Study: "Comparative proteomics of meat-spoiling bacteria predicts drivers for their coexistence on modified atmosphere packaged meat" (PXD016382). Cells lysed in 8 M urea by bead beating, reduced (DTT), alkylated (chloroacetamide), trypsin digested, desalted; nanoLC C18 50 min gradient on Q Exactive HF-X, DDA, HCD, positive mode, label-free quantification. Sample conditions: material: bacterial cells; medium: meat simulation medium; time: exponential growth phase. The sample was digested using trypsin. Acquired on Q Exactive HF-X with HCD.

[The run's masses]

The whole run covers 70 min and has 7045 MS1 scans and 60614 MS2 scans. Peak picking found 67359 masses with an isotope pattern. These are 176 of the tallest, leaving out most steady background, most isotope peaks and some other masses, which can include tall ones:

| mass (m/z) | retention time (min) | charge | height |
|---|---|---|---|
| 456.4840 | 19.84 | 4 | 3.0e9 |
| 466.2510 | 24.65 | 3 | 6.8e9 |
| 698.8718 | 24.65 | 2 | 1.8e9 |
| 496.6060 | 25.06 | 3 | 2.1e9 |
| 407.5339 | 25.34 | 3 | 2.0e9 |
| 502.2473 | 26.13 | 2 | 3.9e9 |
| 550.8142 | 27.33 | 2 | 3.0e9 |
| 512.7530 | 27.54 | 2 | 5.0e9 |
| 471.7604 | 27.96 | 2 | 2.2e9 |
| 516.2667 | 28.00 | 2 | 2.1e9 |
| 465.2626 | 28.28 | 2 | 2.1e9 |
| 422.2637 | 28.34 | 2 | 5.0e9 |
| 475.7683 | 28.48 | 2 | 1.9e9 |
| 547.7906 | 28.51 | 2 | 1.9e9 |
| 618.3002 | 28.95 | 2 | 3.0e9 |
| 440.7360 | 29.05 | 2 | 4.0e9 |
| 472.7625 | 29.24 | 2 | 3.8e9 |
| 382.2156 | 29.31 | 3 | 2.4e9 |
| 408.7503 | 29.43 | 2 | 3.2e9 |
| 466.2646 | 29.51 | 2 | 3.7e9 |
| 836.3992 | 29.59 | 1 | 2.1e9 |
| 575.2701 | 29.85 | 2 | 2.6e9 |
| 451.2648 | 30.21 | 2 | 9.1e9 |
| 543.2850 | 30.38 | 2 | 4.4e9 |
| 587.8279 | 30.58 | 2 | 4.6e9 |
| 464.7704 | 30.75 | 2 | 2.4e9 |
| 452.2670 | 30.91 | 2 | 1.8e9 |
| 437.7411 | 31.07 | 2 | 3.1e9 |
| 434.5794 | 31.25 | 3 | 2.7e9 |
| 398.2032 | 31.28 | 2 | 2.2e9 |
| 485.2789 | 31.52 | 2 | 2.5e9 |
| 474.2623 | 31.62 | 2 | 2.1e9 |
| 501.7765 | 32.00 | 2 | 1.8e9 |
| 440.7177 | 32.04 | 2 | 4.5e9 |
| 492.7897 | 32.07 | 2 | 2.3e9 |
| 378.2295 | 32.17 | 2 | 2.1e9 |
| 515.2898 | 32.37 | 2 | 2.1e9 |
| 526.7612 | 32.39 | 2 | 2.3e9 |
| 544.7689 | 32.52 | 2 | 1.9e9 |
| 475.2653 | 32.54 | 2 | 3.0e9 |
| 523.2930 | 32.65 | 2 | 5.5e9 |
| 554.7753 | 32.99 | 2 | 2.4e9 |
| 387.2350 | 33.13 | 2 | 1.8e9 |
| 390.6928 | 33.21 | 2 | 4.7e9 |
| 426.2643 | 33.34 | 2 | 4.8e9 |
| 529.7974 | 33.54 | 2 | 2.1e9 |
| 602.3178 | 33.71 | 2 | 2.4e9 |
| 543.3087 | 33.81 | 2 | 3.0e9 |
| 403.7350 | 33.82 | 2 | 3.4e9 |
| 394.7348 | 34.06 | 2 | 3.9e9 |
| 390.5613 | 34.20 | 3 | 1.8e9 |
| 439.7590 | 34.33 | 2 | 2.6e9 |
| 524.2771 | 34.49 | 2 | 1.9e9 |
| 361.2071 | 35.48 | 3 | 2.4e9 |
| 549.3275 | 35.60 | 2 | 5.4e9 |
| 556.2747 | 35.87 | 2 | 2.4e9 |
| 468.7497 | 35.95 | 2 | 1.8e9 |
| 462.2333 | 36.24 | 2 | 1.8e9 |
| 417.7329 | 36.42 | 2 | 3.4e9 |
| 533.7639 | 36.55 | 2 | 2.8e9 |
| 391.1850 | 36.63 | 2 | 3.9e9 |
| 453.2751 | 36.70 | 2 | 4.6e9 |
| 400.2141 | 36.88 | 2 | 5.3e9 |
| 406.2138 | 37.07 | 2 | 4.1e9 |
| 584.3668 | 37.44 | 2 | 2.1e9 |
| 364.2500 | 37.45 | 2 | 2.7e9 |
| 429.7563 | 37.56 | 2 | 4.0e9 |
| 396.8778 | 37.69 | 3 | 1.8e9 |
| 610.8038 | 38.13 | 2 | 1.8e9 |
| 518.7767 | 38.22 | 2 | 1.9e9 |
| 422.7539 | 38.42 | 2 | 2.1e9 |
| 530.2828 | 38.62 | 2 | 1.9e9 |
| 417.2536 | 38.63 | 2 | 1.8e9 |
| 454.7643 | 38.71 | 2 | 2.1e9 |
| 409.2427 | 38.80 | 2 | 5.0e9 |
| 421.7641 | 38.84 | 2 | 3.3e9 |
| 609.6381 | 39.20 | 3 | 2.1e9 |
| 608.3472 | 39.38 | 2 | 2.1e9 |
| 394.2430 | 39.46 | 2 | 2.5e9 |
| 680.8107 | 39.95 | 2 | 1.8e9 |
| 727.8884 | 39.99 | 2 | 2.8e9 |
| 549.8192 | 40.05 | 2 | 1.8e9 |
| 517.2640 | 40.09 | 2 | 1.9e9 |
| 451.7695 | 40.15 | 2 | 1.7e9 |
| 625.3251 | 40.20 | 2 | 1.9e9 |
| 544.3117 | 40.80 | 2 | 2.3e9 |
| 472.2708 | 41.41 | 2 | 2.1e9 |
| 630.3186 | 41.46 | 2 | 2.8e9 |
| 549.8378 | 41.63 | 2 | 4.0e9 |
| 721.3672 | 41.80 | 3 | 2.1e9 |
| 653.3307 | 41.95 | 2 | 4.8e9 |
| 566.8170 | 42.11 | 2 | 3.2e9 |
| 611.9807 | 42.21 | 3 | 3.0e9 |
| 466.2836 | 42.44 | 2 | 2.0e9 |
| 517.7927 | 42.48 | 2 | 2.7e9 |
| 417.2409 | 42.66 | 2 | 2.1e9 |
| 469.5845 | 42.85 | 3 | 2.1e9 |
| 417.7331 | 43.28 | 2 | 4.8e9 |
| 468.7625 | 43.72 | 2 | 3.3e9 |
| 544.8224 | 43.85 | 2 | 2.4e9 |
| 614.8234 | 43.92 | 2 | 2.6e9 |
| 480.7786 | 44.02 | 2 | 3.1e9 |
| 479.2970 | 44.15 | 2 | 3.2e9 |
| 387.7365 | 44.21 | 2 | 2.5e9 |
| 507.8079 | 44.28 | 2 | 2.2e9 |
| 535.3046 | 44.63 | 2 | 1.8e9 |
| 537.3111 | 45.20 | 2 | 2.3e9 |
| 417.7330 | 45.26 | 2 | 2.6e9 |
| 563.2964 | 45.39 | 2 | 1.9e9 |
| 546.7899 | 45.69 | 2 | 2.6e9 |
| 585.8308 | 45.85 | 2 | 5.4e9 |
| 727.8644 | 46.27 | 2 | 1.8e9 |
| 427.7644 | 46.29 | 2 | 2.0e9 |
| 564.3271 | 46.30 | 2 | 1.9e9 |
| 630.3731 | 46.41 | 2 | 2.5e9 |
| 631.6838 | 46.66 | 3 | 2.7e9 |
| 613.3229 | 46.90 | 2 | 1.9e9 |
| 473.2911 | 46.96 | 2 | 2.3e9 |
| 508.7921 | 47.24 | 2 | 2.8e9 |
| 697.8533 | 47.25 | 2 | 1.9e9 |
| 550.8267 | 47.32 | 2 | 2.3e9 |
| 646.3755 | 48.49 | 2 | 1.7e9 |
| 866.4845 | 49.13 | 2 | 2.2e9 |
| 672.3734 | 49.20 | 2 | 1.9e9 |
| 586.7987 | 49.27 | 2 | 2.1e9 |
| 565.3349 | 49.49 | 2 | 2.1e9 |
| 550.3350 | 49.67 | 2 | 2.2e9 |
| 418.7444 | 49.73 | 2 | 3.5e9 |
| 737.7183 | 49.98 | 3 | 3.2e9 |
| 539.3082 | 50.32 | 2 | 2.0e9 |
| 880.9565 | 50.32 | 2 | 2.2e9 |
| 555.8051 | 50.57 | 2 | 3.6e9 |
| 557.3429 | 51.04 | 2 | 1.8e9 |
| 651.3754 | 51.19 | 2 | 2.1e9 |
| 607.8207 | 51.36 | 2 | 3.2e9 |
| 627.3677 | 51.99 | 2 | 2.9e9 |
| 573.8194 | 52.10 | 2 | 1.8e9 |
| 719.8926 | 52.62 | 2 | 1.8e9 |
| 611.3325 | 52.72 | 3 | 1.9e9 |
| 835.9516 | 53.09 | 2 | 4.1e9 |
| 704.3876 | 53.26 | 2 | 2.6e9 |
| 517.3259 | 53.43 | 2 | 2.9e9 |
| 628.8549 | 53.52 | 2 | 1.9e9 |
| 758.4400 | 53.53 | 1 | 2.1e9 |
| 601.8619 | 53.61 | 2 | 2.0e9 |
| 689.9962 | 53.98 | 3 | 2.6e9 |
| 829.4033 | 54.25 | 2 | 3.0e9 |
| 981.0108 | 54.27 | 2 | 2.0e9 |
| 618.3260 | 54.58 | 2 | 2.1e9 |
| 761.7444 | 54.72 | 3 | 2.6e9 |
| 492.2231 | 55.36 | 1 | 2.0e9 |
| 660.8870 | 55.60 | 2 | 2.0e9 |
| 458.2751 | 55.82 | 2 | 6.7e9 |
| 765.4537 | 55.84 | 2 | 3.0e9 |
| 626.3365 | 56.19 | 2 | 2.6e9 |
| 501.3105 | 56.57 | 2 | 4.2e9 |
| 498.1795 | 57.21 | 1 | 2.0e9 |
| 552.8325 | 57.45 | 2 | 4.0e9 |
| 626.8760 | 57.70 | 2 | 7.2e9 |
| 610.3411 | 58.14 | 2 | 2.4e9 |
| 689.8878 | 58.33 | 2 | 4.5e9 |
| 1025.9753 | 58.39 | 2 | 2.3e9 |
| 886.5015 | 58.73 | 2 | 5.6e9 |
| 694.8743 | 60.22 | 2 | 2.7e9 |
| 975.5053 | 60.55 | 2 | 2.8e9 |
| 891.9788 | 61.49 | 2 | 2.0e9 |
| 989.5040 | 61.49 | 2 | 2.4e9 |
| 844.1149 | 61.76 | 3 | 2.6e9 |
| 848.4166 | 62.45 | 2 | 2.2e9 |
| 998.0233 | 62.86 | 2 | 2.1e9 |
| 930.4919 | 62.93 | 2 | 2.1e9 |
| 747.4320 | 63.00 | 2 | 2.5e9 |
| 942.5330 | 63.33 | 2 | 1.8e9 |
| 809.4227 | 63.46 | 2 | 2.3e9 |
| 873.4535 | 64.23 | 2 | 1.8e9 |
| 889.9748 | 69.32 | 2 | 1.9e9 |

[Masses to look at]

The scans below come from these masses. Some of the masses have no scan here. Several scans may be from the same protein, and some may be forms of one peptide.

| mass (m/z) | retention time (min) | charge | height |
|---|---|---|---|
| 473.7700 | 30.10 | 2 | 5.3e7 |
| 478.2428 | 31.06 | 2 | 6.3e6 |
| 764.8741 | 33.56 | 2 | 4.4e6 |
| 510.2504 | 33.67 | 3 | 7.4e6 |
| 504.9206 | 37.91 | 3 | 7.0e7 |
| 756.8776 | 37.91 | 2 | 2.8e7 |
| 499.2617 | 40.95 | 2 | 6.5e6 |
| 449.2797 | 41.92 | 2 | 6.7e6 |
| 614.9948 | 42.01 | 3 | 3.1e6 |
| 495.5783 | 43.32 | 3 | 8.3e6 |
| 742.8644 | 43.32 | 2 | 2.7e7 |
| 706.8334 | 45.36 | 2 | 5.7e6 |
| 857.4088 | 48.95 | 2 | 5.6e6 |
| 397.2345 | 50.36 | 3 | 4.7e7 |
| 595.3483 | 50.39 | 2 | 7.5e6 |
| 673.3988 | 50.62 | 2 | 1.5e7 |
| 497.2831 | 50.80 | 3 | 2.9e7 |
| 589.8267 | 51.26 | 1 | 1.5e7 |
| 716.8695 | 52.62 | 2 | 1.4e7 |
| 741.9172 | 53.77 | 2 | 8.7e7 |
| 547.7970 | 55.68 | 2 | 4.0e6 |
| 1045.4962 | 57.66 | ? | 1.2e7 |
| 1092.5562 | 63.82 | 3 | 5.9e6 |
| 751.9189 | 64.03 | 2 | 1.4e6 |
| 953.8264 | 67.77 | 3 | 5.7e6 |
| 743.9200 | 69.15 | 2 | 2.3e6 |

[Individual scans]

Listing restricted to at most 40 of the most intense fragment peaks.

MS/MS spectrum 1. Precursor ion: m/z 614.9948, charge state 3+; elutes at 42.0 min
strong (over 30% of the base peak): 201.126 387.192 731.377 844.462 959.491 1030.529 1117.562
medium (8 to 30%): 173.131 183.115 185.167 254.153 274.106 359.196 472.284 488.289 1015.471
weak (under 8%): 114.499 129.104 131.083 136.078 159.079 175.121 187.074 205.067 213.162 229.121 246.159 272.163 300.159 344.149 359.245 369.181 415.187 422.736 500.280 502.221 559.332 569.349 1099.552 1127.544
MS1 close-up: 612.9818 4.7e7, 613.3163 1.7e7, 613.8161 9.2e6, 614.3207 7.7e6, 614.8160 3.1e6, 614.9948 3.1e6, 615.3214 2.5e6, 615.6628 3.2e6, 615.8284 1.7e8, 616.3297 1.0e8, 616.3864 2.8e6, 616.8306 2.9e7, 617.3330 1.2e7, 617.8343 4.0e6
What each peak is:
136.078 → immonium Y
175.121 → y1+
472.284 → y4+
569.349 → y5+
Ranked matches:
  FIHEAQITNGYPPTVR | 40%
  none of these | 60%

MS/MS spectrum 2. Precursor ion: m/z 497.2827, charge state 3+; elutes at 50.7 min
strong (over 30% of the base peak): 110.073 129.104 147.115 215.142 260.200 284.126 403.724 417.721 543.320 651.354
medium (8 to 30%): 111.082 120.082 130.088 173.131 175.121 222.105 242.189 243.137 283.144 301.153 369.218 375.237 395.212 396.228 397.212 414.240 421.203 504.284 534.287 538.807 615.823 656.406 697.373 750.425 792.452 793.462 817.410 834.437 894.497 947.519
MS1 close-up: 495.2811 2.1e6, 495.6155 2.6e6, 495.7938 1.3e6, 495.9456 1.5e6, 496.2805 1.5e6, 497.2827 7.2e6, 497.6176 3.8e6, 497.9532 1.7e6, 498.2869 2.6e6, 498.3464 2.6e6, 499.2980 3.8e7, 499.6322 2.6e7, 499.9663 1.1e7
What each peak is:
110.073 → immonium H
129.104 → y1-H2O+
130.088 → y1-NH3+
147.115 → y1+
242.189 → y2-H2O+
260.200 → y2+
283.144 → b3-H2O+
284.126 → b3-NH3+
301.153 → b3+
396.228 → b4-H2O+
397.212 → b4-NH3+
414.240 → b4+
417.721 → b7++
421.203 → internal-PWH
534.287 → internal-LPWH
538.807 → y9++
543.320 → y5+
615.823 → b11++
656.406 → y6+
697.373 → b6+
793.462 → y7+
817.410 → b7-NH3+
834.437 → b7+
947.519 → b8+
Ranked matches:
  DGKLPWHIPADLK | 99%
Probably mixed in: ELVFESLR, charge 2, m/z 496.78; its peaks: y1+ 175.121, b2+ 243.137, y3+ 375.237, y4+ 504.284, y5+ 651.354, y6+ 750.425

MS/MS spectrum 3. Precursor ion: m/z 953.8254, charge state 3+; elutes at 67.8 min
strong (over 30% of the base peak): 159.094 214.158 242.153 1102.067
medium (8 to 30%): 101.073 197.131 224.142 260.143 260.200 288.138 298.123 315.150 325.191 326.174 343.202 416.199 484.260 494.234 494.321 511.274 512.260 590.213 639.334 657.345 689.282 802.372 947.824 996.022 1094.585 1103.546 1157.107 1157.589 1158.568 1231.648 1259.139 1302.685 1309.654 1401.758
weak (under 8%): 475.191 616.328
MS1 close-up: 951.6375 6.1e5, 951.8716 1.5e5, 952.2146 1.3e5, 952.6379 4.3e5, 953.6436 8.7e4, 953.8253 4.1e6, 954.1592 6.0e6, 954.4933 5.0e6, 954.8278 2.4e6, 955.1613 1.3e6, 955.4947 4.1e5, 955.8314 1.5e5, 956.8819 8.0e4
What each peak is:
101.073 → a1+
159.094 → immonium W
214.158 → a2+
224.142 → b2-H2O+
242.153 → b2+
260.143 → internal-TW-CO
260.200 → y2+
288.138 → internal-TW
315.150 → internal-WQ
325.191 → b3-H2O+
326.174 → b3-NH3+
343.202 → b3+
416.199 → internal-TWQ
475.191 → internal-PDFD
511.274 → b4-H2O+
512.260 → b4-NH3+
590.213 → internal-PDFDD
616.328 → y11++
639.334 → b5-H2O+
657.345 → b5+
689.282 → internal-PDFDDV
947.824 → prec-H2O+++
996.022 → y18++
1094.585 → y10+
1102.067 → y20++
1157.589 → y21-NH3++
1231.648 → y11+
1259.139 → y22++
1302.685 → y12+
1309.654 → y23++
1401.758 → y13+
Ranked matches:
  QLTWQPDFDDVLVAHSADDVLSFIK | 90%

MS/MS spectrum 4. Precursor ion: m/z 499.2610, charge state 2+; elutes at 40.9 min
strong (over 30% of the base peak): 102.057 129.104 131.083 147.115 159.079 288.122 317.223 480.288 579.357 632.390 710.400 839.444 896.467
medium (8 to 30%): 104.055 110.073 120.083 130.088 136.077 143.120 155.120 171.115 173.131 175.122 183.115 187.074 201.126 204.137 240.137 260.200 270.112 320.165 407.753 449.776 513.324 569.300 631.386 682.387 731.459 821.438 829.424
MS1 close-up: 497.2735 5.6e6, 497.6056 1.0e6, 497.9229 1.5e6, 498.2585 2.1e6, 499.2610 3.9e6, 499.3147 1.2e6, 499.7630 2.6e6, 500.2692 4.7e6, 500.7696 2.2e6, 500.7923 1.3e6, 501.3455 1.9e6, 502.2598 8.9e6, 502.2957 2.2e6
What each peak is:
102.057 → immonium E
104.055 → immonium M
129.104 → y1-H2O+
130.088 → y1-NH3+
131.083 → a2+
136.077 → immonium Y
143.120 → internal-GL-CO
147.115 → y1+
159.079 → b2+
171.115 → internal-GL
187.074 → internal-GE
260.200 → y2+
270.112 → b3-H2O+
288.122 → b3+
317.223 → y3+
320.165 → internal-VYG
480.288 → y4+
579.357 → y5+
710.400 → y6+
821.438 → y7-H2O+
839.444 → y7+
896.467 → y8+
Ranked matches:
  TGEMVYGLK | 99%

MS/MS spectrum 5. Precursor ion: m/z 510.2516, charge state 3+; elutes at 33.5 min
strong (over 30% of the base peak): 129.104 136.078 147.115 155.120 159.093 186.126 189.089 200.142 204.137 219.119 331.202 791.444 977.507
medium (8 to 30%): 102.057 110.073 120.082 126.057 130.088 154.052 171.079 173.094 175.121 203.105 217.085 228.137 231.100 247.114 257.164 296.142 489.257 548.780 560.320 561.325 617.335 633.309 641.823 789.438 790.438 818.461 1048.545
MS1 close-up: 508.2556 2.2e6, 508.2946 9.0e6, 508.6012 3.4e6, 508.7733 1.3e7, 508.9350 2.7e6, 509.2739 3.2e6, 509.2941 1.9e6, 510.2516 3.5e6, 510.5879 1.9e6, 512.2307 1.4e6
What each peak is:
102.057 → immonium E
110.073 → immonium H
129.104 → y1-H2O+
130.088 → y1-NH3+
147.115 → y1+
159.093 → immonium W
186.126 → y2-H2O+
204.137 → y2+
219.119 → a2+
247.114 → b2+
548.780 → y10++
633.309 → y11-NH3++
641.823 → y11++
Ranked matches:
  M[Oxidation]VWAEDQQHAIGK | 90%

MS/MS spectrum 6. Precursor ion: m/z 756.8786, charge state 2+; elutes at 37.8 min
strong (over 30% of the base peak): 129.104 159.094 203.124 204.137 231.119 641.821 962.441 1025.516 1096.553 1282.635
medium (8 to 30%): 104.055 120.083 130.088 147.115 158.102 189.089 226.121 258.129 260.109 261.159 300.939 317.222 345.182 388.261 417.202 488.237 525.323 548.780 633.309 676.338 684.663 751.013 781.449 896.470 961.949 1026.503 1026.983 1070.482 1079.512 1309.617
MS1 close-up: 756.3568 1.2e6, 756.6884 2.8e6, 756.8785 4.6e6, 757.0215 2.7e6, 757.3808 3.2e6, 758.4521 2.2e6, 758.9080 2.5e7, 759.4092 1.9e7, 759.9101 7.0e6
Compared with scan 5, this peptide measures about 15.99 Da lighter. Recurring here: scan 5's y1+, y2+, y10++ and y11++. Moved by the same mass: that scan's b2+ to 231.119.
What each peak is:
104.055 → immonium M
129.104 → y1-H2O+
130.088 → y1-NH3+
147.115 → y1+
159.094 → immonium W
203.124 → a2+
204.137 → y2+
231.119 → b2+
258.129 → internal-WA
317.222 → y3+
388.261 → y4+
417.202 → b3+
488.237 → b4+
525.323 → y5+
548.780 → y10++
633.309 → y11-NH3++
641.821 → y11++
781.449 → y7+
896.470 → y8+
1025.516 → y9+
1096.553 → y10+
1282.635 → y11+
1309.617 → b11+
Ranked matches:
  MVWAEDQQHAIGK | 99%

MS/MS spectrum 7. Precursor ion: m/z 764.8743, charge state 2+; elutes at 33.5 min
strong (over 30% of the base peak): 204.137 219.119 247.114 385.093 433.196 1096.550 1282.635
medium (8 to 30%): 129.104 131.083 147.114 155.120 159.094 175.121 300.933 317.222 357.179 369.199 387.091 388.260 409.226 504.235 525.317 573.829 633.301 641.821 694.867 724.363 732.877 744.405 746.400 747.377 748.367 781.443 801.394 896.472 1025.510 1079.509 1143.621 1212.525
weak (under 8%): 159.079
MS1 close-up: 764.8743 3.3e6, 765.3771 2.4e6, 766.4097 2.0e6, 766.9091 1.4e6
The same neutral mass as scan 5, at another charge and at about the same time. Recurring here: scan 5's b2+, y1+, y2+ and y11++.
What each peak is:
129.104 → y1-H2O+
147.114 → y1+
159.094 → immonium W
204.137 → y2+
219.119 → a2+
247.114 → b2+
317.222 → y3+
369.199 → b3-CH4SO+
388.260 → y4+
433.196 → b3+
504.235 → b4+
525.317 → y5+
633.301 → y11-NH3++
641.821 → y11++
732.877 → prec-CH4SO++
781.443 → y7+
896.472 → y8+
1025.510 → y9+
1096.550 → y10+
1212.525 → b10+
1282.635 → y11+
Ranked matches:
  M[Oxidation]VWAEDQQHAIGK | 99%

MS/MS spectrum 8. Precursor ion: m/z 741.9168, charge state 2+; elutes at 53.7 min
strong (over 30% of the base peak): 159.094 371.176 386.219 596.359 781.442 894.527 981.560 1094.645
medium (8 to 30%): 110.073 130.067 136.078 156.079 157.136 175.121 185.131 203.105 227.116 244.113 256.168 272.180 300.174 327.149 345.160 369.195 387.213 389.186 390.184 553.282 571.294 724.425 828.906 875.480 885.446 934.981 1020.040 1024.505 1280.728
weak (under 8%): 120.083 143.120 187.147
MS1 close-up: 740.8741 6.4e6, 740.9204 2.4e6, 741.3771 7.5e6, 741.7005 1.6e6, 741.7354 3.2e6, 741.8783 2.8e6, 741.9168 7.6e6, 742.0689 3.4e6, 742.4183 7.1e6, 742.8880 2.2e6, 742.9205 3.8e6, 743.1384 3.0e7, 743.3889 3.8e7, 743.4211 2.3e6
What each peak is:
159.094 → immonium W
175.121 → y1+
203.105 → b2+
272.180 → internal-WL-CO
300.174 → internal-WL
369.195 → y3-NH3+
371.176 → b3-H2O+
386.219 → y3+
389.186 → b3+
571.294 → b5-H2O+
596.359 → y5+
724.425 → y6+
781.442 → y7+
894.527 → y8+
981.560 → y9+
1094.645 → y10+
1280.728 → y11+
Ranked matches:
  TTWLSIGQPLPNR | 99%

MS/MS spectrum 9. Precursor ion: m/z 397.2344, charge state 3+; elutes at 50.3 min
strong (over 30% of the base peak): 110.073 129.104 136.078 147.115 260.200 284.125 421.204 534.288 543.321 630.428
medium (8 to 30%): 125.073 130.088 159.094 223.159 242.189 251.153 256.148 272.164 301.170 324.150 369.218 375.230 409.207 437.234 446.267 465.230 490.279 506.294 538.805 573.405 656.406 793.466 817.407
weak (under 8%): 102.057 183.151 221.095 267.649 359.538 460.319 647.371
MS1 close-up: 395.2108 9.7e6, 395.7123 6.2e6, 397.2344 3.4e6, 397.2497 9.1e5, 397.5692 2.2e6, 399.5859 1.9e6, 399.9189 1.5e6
Against scan 2, this peptide measures about 300.14 Da lighter. Shared peaks include that scan's y1+, y2+, y5+, y6+, y7+ and y9++. Moved by the same mass, divided by the ion's charge: that scan's b7+ to 534.288 (b4+ here), b7++ to 267.649 (b4++ here), b8+ to 647.371 (b5+ here).
What each peak is:
110.073 → immonium H
129.104 → y1-H2O+
130.088 → y1-NH3+
147.115 → y1+
159.094 → immonium W
183.151 → a2+
223.159 → internal-HI-CO
242.189 → y2-H2O+
251.153 → internal-HI
260.200 → y2+
267.649 → b4++
272.164 → y5++
284.125 → internal-PAD
324.150 → internal-WH
359.538 → y9+++
375.230 → y3+
421.204 → internal-PWH
437.234 → internal-WHI
446.267 → y4+
490.279 → y8++
506.294 → a4+
534.288 → b4+
538.805 → y9++
543.321 → y5+
647.371 → b5+
656.406 → y6+
793.466 → y7+
Ranked matches:
  LPWHIPADLK | 99%

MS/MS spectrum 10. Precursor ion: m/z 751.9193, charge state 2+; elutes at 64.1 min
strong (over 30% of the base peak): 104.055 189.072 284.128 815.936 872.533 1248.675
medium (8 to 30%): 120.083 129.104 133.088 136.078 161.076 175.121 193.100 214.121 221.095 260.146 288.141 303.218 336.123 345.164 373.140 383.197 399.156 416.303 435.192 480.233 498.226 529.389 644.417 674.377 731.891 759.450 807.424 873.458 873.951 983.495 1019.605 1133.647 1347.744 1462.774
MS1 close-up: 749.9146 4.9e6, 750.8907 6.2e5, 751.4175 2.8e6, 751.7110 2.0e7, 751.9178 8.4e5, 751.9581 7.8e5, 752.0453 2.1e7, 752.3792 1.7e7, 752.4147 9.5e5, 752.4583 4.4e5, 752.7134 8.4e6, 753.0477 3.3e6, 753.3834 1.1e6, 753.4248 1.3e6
What each peak is:
104.055 → immonium M
175.121 → y1+
674.377 → y6+
Ranked matches:
  PMIHGRHVEIASR | 25%
  none of these | 75%

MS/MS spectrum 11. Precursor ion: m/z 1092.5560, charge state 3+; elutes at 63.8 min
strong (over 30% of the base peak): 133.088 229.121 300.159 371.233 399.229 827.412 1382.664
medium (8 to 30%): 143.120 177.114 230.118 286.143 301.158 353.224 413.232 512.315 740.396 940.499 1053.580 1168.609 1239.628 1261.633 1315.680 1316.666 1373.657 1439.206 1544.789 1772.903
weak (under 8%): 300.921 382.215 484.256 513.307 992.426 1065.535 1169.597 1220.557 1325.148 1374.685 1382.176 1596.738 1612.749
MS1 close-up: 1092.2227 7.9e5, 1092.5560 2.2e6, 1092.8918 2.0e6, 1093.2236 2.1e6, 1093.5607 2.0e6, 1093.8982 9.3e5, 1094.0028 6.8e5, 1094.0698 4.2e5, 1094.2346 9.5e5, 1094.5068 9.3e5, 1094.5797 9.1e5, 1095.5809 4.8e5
What each peak is:
229.121 → b2+
230.118 → internal-TQ
286.143 → internal-DAV
300.159 → b3+
371.233 → a4+
399.229 → b4+
484.256 → y4+
512.315 → b5+
827.412 → y7+
940.499 → y8+
1053.580 → y9+
1065.535 → y18++
1168.609 → y10+
1315.680 → y11+
1325.148 → y23++
1373.657 → y24-H2O++
1382.664 → y24++
1439.206 → y25++
1544.789 → y13+
1772.903 → y15+
Ranked matches:
  IDAVIN[Deamidated]GDTFVDEIDLTQFDLISQQAHEK | 85%
  none of these | 15%

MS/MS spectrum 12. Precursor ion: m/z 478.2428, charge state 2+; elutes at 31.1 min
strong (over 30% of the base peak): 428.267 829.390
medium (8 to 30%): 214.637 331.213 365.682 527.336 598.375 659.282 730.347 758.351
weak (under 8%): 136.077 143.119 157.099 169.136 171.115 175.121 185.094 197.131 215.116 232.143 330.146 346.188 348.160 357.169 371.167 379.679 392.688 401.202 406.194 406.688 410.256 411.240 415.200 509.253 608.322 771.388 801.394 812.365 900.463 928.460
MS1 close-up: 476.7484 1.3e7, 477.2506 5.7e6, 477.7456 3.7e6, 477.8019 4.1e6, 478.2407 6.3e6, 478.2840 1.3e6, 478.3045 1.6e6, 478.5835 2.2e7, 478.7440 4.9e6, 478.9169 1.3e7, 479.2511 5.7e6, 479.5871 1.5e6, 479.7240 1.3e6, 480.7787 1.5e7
What each peak is:
136.077 → immonium Y
157.099 → a2+
175.121 → y1+
185.094 → b2+
215.116 → y2-NH3+
232.143 → y2+
330.146 → b3-H2O+
346.188 → y4+
348.160 → b3+
509.253 → y5+
608.322 → y6+
771.388 → y7+
Ranked matches:
  SPYVYGGGR | 90%

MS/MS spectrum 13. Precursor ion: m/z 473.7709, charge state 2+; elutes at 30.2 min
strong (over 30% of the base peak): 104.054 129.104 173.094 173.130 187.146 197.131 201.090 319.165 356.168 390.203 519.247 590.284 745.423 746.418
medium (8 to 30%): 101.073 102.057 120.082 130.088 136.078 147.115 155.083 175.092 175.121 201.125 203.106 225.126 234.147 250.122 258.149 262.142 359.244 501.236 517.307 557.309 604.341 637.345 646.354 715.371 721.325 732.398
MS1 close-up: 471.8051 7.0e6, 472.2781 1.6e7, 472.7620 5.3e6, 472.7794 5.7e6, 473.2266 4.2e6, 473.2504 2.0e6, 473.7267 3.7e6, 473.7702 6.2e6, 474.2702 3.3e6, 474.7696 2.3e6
What each peak is:
102.057 → immonium E
129.104 → y1-H2O+
130.088 → y1-NH3+
147.115 → y1+
187.146 → a2+
197.131 → b2-H2O+
234.147 → y2+
604.341 → y5+
715.371 → y6-NH3+
732.398 → y6+
Ranked matches:
  TIQIQESK | 70%
  none of these | 30%

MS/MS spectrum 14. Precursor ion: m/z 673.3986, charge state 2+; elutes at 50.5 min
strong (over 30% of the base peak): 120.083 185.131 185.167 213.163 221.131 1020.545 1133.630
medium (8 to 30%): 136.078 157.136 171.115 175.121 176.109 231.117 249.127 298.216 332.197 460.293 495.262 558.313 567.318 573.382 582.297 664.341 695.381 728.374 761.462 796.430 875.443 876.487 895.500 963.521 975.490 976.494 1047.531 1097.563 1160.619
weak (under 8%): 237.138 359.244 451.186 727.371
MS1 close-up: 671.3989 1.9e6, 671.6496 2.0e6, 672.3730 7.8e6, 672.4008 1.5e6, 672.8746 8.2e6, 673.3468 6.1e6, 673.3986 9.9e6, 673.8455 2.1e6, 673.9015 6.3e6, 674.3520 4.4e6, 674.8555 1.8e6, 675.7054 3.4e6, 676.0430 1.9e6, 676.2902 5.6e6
What each peak is:
157.136 → internal-AI-CO
171.115 → internal-LG
175.121 → y1+
185.131 → internal-AI
185.167 → a2+
213.163 → b2+
359.244 → y3+
460.293 → y4+
558.313 → y11-H2O++
567.318 → y11++
573.382 → y5+
761.462 → y7+
876.487 → y8+
963.521 → y9+
1020.545 → y10+
1133.630 → y11+
Ranked matches:
  LVLGSDSTLTAIR | 99%
Probably mixed in: FTSDVTLSYQGK, charge 2, m/z 673.34; its peaks: b2+ 249.127, y3+ 332.197, b4+ 451.186, y4+ 495.262, y5+ 582.297, y6+ 695.381, y7+ 796.430, y8+ 895.500, y10+ 1097.563

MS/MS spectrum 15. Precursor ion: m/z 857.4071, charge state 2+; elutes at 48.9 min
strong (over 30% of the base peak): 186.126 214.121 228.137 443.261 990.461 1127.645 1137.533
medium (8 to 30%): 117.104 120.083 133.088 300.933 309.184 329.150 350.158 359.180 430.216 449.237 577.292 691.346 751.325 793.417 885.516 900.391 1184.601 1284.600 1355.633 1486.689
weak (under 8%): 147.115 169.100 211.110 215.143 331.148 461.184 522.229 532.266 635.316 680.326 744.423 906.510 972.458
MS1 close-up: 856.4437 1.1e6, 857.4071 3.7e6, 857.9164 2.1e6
What each peak is:
120.083 → immonium F
147.115 → y1+
211.110 → b2-NH3+
228.137 → b2+
331.148 → internal-QMA
350.158 → internal-MAF
359.180 → b3+
430.216 → b4+
449.237 → y4+
577.292 → b5+
691.346 → y7+
972.458 → y10-H2O+
990.461 → y10+
1137.533 → y11+
1284.600 → y12+
1355.633 → y13+
1486.689 → y14+
Ranked matches:
  VQMAFFPSDGGQSQSK | 99%

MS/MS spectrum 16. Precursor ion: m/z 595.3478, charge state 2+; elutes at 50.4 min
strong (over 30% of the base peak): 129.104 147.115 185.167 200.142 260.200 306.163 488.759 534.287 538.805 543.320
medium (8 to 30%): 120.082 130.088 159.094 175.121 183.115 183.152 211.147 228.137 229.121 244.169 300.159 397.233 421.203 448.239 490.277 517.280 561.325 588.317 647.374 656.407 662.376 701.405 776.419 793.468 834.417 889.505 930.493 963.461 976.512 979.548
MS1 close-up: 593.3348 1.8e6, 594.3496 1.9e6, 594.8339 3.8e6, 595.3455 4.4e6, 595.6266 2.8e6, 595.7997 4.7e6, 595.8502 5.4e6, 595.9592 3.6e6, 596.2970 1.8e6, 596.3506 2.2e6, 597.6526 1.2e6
The same neutral mass as scan 9, in a different charge state and at about the same time. The peaks in common include that scan's b5+, y1+, y2+, y5+, y6+, y7+, y8++ and y9++.
What each peak is:
129.104 → y1-H2O+
130.088 → y1-NH3+
147.115 → y1+
159.094 → immonium W
183.152 → a2+
211.147 → b2+
229.121 → internal-DL
260.200 → y2+
300.159 → internal-ADL
397.233 → y7++
421.203 → internal-PWH
490.277 → y8++
534.287 → b4+
538.805 → y9++
543.320 → y5+
647.374 → b5+
656.407 → y6+
793.468 → y7+
930.493 → b8+
979.548 → y8+
Ranked matches:
  LPWHIPADLK | 99%

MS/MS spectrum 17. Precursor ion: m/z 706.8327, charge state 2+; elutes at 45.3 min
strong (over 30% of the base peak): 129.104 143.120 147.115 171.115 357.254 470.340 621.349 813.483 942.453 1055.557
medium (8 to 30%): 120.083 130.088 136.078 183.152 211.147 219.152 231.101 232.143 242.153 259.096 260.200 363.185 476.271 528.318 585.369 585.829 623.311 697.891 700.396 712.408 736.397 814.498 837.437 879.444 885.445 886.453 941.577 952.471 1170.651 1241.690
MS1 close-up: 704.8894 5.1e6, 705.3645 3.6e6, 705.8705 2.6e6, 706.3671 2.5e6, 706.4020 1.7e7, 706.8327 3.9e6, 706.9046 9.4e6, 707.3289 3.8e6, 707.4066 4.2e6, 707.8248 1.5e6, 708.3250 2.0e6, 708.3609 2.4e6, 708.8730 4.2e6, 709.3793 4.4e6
What each peak is:
231.101 → a2+
232.143 → y2+
259.096 → b2+
363.185 → y3+
476.271 → y4+
623.311 → y5+
736.397 → y6+
837.437 → y7+
952.471 → y8+
Ranked matches:
  EETTDTLM[Oxidation]IMGR | 90%
Probably mixed in: GIADNKIDDLPIK, charge 2, m/z 706.41; its peaks: y1+ 147.115, b2+ 171.115, b3+ 242.153, y2+ 260.200, y3+ 357.254, y4+ 470.340, y5+ 585.369, y6+ 700.396, b7+ 712.408, y7+ 813.483, y8+ 941.577, b10+ 1055.557, y10+ 1170.651, y11+ 1241.690

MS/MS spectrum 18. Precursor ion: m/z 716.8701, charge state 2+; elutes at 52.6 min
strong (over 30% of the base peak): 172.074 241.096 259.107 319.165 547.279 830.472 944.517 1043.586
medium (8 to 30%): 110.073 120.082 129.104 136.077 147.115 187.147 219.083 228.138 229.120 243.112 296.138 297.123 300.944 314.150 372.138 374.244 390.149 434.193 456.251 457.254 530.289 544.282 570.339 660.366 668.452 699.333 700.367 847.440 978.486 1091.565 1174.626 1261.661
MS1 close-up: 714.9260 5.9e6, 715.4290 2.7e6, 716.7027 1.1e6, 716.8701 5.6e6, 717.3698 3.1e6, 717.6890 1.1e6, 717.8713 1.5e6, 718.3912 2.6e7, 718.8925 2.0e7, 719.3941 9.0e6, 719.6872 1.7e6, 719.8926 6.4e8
What each peak is:
129.104 → y1-H2O+
147.115 → y1+
172.074 → b2+
219.083 → internal-SM
228.138 → internal-NI
229.120 → internal-LD
241.096 → b3-H2O+
259.107 → b3+
319.165 → y3+
372.138 → b4-H2O+
390.149 → b4+
434.193 → y4+
547.279 → y5+
660.366 → y6+
830.472 → y8+
944.517 → y9+
1043.586 → y10+
1174.626 → y11+
1261.661 → y12+
Ranked matches:
  GNSMVNIGILDGDK | 98%

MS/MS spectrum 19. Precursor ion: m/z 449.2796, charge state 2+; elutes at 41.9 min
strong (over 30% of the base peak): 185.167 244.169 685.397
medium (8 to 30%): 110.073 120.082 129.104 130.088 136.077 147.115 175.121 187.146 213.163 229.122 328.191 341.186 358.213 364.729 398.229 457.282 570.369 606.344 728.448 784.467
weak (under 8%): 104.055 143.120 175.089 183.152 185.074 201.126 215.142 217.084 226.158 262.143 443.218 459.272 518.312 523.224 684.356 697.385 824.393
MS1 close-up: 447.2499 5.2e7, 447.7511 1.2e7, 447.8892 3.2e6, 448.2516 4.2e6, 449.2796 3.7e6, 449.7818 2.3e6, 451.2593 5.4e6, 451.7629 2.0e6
What each peak is:
129.104 → y1-H2O+
130.088 → y1-NH3+
147.115 → y1+
185.167 → a2+
201.126 → internal-DL-CO
213.163 → b2+
226.158 → y2-H2O+
229.122 → internal-DL
244.169 → y2+
328.191 → b3+
341.186 → y3-NH3+
358.213 → y3+
457.282 → y4+
570.369 → y5+
685.397 → y6+
784.467 → y7+
Ranked matches:
  LVDLVNPK | 99%

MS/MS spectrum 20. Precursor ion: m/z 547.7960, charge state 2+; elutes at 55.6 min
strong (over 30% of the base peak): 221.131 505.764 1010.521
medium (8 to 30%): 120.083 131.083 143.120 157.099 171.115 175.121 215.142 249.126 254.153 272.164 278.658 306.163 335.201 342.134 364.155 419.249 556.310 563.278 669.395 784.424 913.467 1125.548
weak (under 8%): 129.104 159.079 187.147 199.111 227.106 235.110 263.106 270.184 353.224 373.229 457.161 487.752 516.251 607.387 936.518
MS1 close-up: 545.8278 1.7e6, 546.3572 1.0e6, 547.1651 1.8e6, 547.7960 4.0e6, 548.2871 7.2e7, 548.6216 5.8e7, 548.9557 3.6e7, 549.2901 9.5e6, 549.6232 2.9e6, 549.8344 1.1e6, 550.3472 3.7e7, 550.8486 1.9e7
What each peak is: none made
Ranked matches: no peptide assigned

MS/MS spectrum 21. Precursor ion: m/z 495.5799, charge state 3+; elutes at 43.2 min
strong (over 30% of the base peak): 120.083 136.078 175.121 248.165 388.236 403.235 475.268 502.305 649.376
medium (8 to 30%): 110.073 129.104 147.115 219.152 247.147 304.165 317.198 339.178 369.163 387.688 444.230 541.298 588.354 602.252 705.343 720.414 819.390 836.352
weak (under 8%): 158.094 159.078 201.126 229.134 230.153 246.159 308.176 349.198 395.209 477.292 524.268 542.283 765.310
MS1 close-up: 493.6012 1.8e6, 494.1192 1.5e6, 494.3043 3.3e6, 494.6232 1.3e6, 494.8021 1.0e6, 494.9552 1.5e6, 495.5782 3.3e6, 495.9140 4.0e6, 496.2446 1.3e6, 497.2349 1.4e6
What each peak is:
120.083 → immonium F
136.078 → immonium Y
158.094 → y1-NH3+
175.121 → y1+
219.152 → internal-FV-CO
247.147 → internal-FV
304.165 → y2+
403.235 → y3+
502.305 → y4+
602.252 → b5+
649.376 → y5+
720.414 → y6+
765.310 → b6+
836.352 → b7+
Ranked matches:
  DDKNEYAFVVER | 99%

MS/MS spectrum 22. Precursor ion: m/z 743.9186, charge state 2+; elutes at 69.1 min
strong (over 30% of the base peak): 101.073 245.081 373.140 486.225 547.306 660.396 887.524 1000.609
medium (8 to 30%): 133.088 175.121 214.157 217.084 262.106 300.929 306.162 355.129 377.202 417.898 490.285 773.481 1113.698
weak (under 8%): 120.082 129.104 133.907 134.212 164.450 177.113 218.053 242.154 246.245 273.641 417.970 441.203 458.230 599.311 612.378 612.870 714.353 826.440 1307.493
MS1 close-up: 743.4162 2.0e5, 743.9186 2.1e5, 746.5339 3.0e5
What each peak is:
101.073 → immonium Q
175.121 → y1+
214.157 → internal-QI-CO
217.084 → a2+
242.154 → internal-QI
245.081 → b2+
306.162 → y2+
355.129 → b3-H2O+
373.140 → b3+
377.202 → y3+
458.230 → a4+
486.225 → b4+
490.285 → y4+
547.306 → y5+
599.311 → b5+
612.870 → y11-NH3++
660.396 → y6+
773.481 → y7+
826.440 → b7+
887.524 → y8+
1000.609 → y9+
1113.698 → y10+
Ranked matches:
  DEQILNLLGLAMR as its M+1 isotope | 99%

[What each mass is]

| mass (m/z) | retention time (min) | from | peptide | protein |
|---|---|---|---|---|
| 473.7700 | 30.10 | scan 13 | TIQIQESK (uncertain) | lexA, if the peptide is right |
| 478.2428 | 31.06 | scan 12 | SPYVYGGGR | C40 family peptidase (A0A9Q3SX28) |
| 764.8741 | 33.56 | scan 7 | M[Oxidation]VWAEDQQHAIGK | a variant or close relative of Dihydrofolate reductase (A0A9Q3SY86) |
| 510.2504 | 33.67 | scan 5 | M[Oxidation]VWAEDQQHAIGK | a variant or close relative of Dihydrofolate reductase (A0A9Q3SY86) |
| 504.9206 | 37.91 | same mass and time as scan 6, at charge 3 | MVWAEDQQHAIGK | a variant or close relative of Dihydrofolate reductase (A0A9Q3SY86) |
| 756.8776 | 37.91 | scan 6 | MVWAEDQQHAIGK | a variant or close relative of Dihydrofolate reductase (A0A9Q3SY86) |
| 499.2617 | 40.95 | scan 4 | TGEMVYGLK | C40 family peptidase (A0A9Q3SX28) |
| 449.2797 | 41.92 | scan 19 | LVDLVNPK | C40 family peptidase (A0A9Q3SX28) |
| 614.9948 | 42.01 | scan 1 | FIHEAQITNGYPPTVR (only a guess) | lexA, if the peptide is right |
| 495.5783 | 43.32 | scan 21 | DDKNEYAFVVER | Dihydrofolate reductase (A0A9Q3SY86) |
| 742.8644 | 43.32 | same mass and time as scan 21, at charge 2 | DDKNEYAFVVER | Dihydrofolate reductase (A0A9Q3SY86) |
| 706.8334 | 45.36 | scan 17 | EETTDTLM[Oxidation]IMGR | Dihydrofolate reductase (A0A9Q3SY86) |
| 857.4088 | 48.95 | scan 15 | VQMAFFPSDGGQSQSK | Ribosomal protein L7Ae family protein (A0ABP2B296) |
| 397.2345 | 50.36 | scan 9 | LPWHIPADLK | Dihydrofolate reductase (A0A9Q3SY86) |
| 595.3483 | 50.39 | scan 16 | LPWHIPADLK | Dihydrofolate reductase (A0A9Q3SY86) |
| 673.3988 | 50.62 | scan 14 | LVLGSDSTLTAIR | Ribosomal protein L7Ae family protein (A0ABP2B296) |
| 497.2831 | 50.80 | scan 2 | DGKLPWHIPADLK | Dihydrofolate reductase (A0A9Q3SY86) (or a close relative) |
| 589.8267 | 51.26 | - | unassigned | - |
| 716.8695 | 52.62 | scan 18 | GNSMVNIGILDGDK | lexA |
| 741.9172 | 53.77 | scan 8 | TTWLSIGQPLPNR | Dihydrofolate reductase (A0A9Q3SY86) |
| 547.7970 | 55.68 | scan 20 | unassigned | - |
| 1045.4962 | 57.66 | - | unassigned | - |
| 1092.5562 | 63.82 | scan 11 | IDAVIN[Deamidated]GDTFVDEIDLTQFDLISQQAHEK | Dihydrofolate reductase (A0A9Q3SY86) |
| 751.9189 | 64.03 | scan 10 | PMIHGRHVEIASR (only a guess) | - |
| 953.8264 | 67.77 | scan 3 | QLTWQPDFDDVLVAHSADDVLSFIK | Dihydrofolate reductase (A0A9Q3SY86) |
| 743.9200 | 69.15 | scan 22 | DEQILNLLGLAMR as its M+1 isotope | Ribosomal protein L7Ae family protein (A0ABP2B296) |

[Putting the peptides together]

- Scans 2, 3, 5, 6, 7, 8, 9, 11, 16, 17 and 21: 8 peptides of Dihydrofolate reductase (C122C_0592, A0A9Q3SY86) or of its close relatives.
- Scans 4, 12 and 19: 3 peptides of C40 family peptidase (KIJ12_00720, A0A9Q3SX28). These scans cover residues 99-107, 156-164 and 257-264 of its 286 residues.
- Scans 14, 15 and 22: 3 peptides of Ribosomal protein L7Ae family protein (C122C_0313, A0ABP2B296). These scans cover residues 6-18, 22-34 and 38-53 of its 107 residues.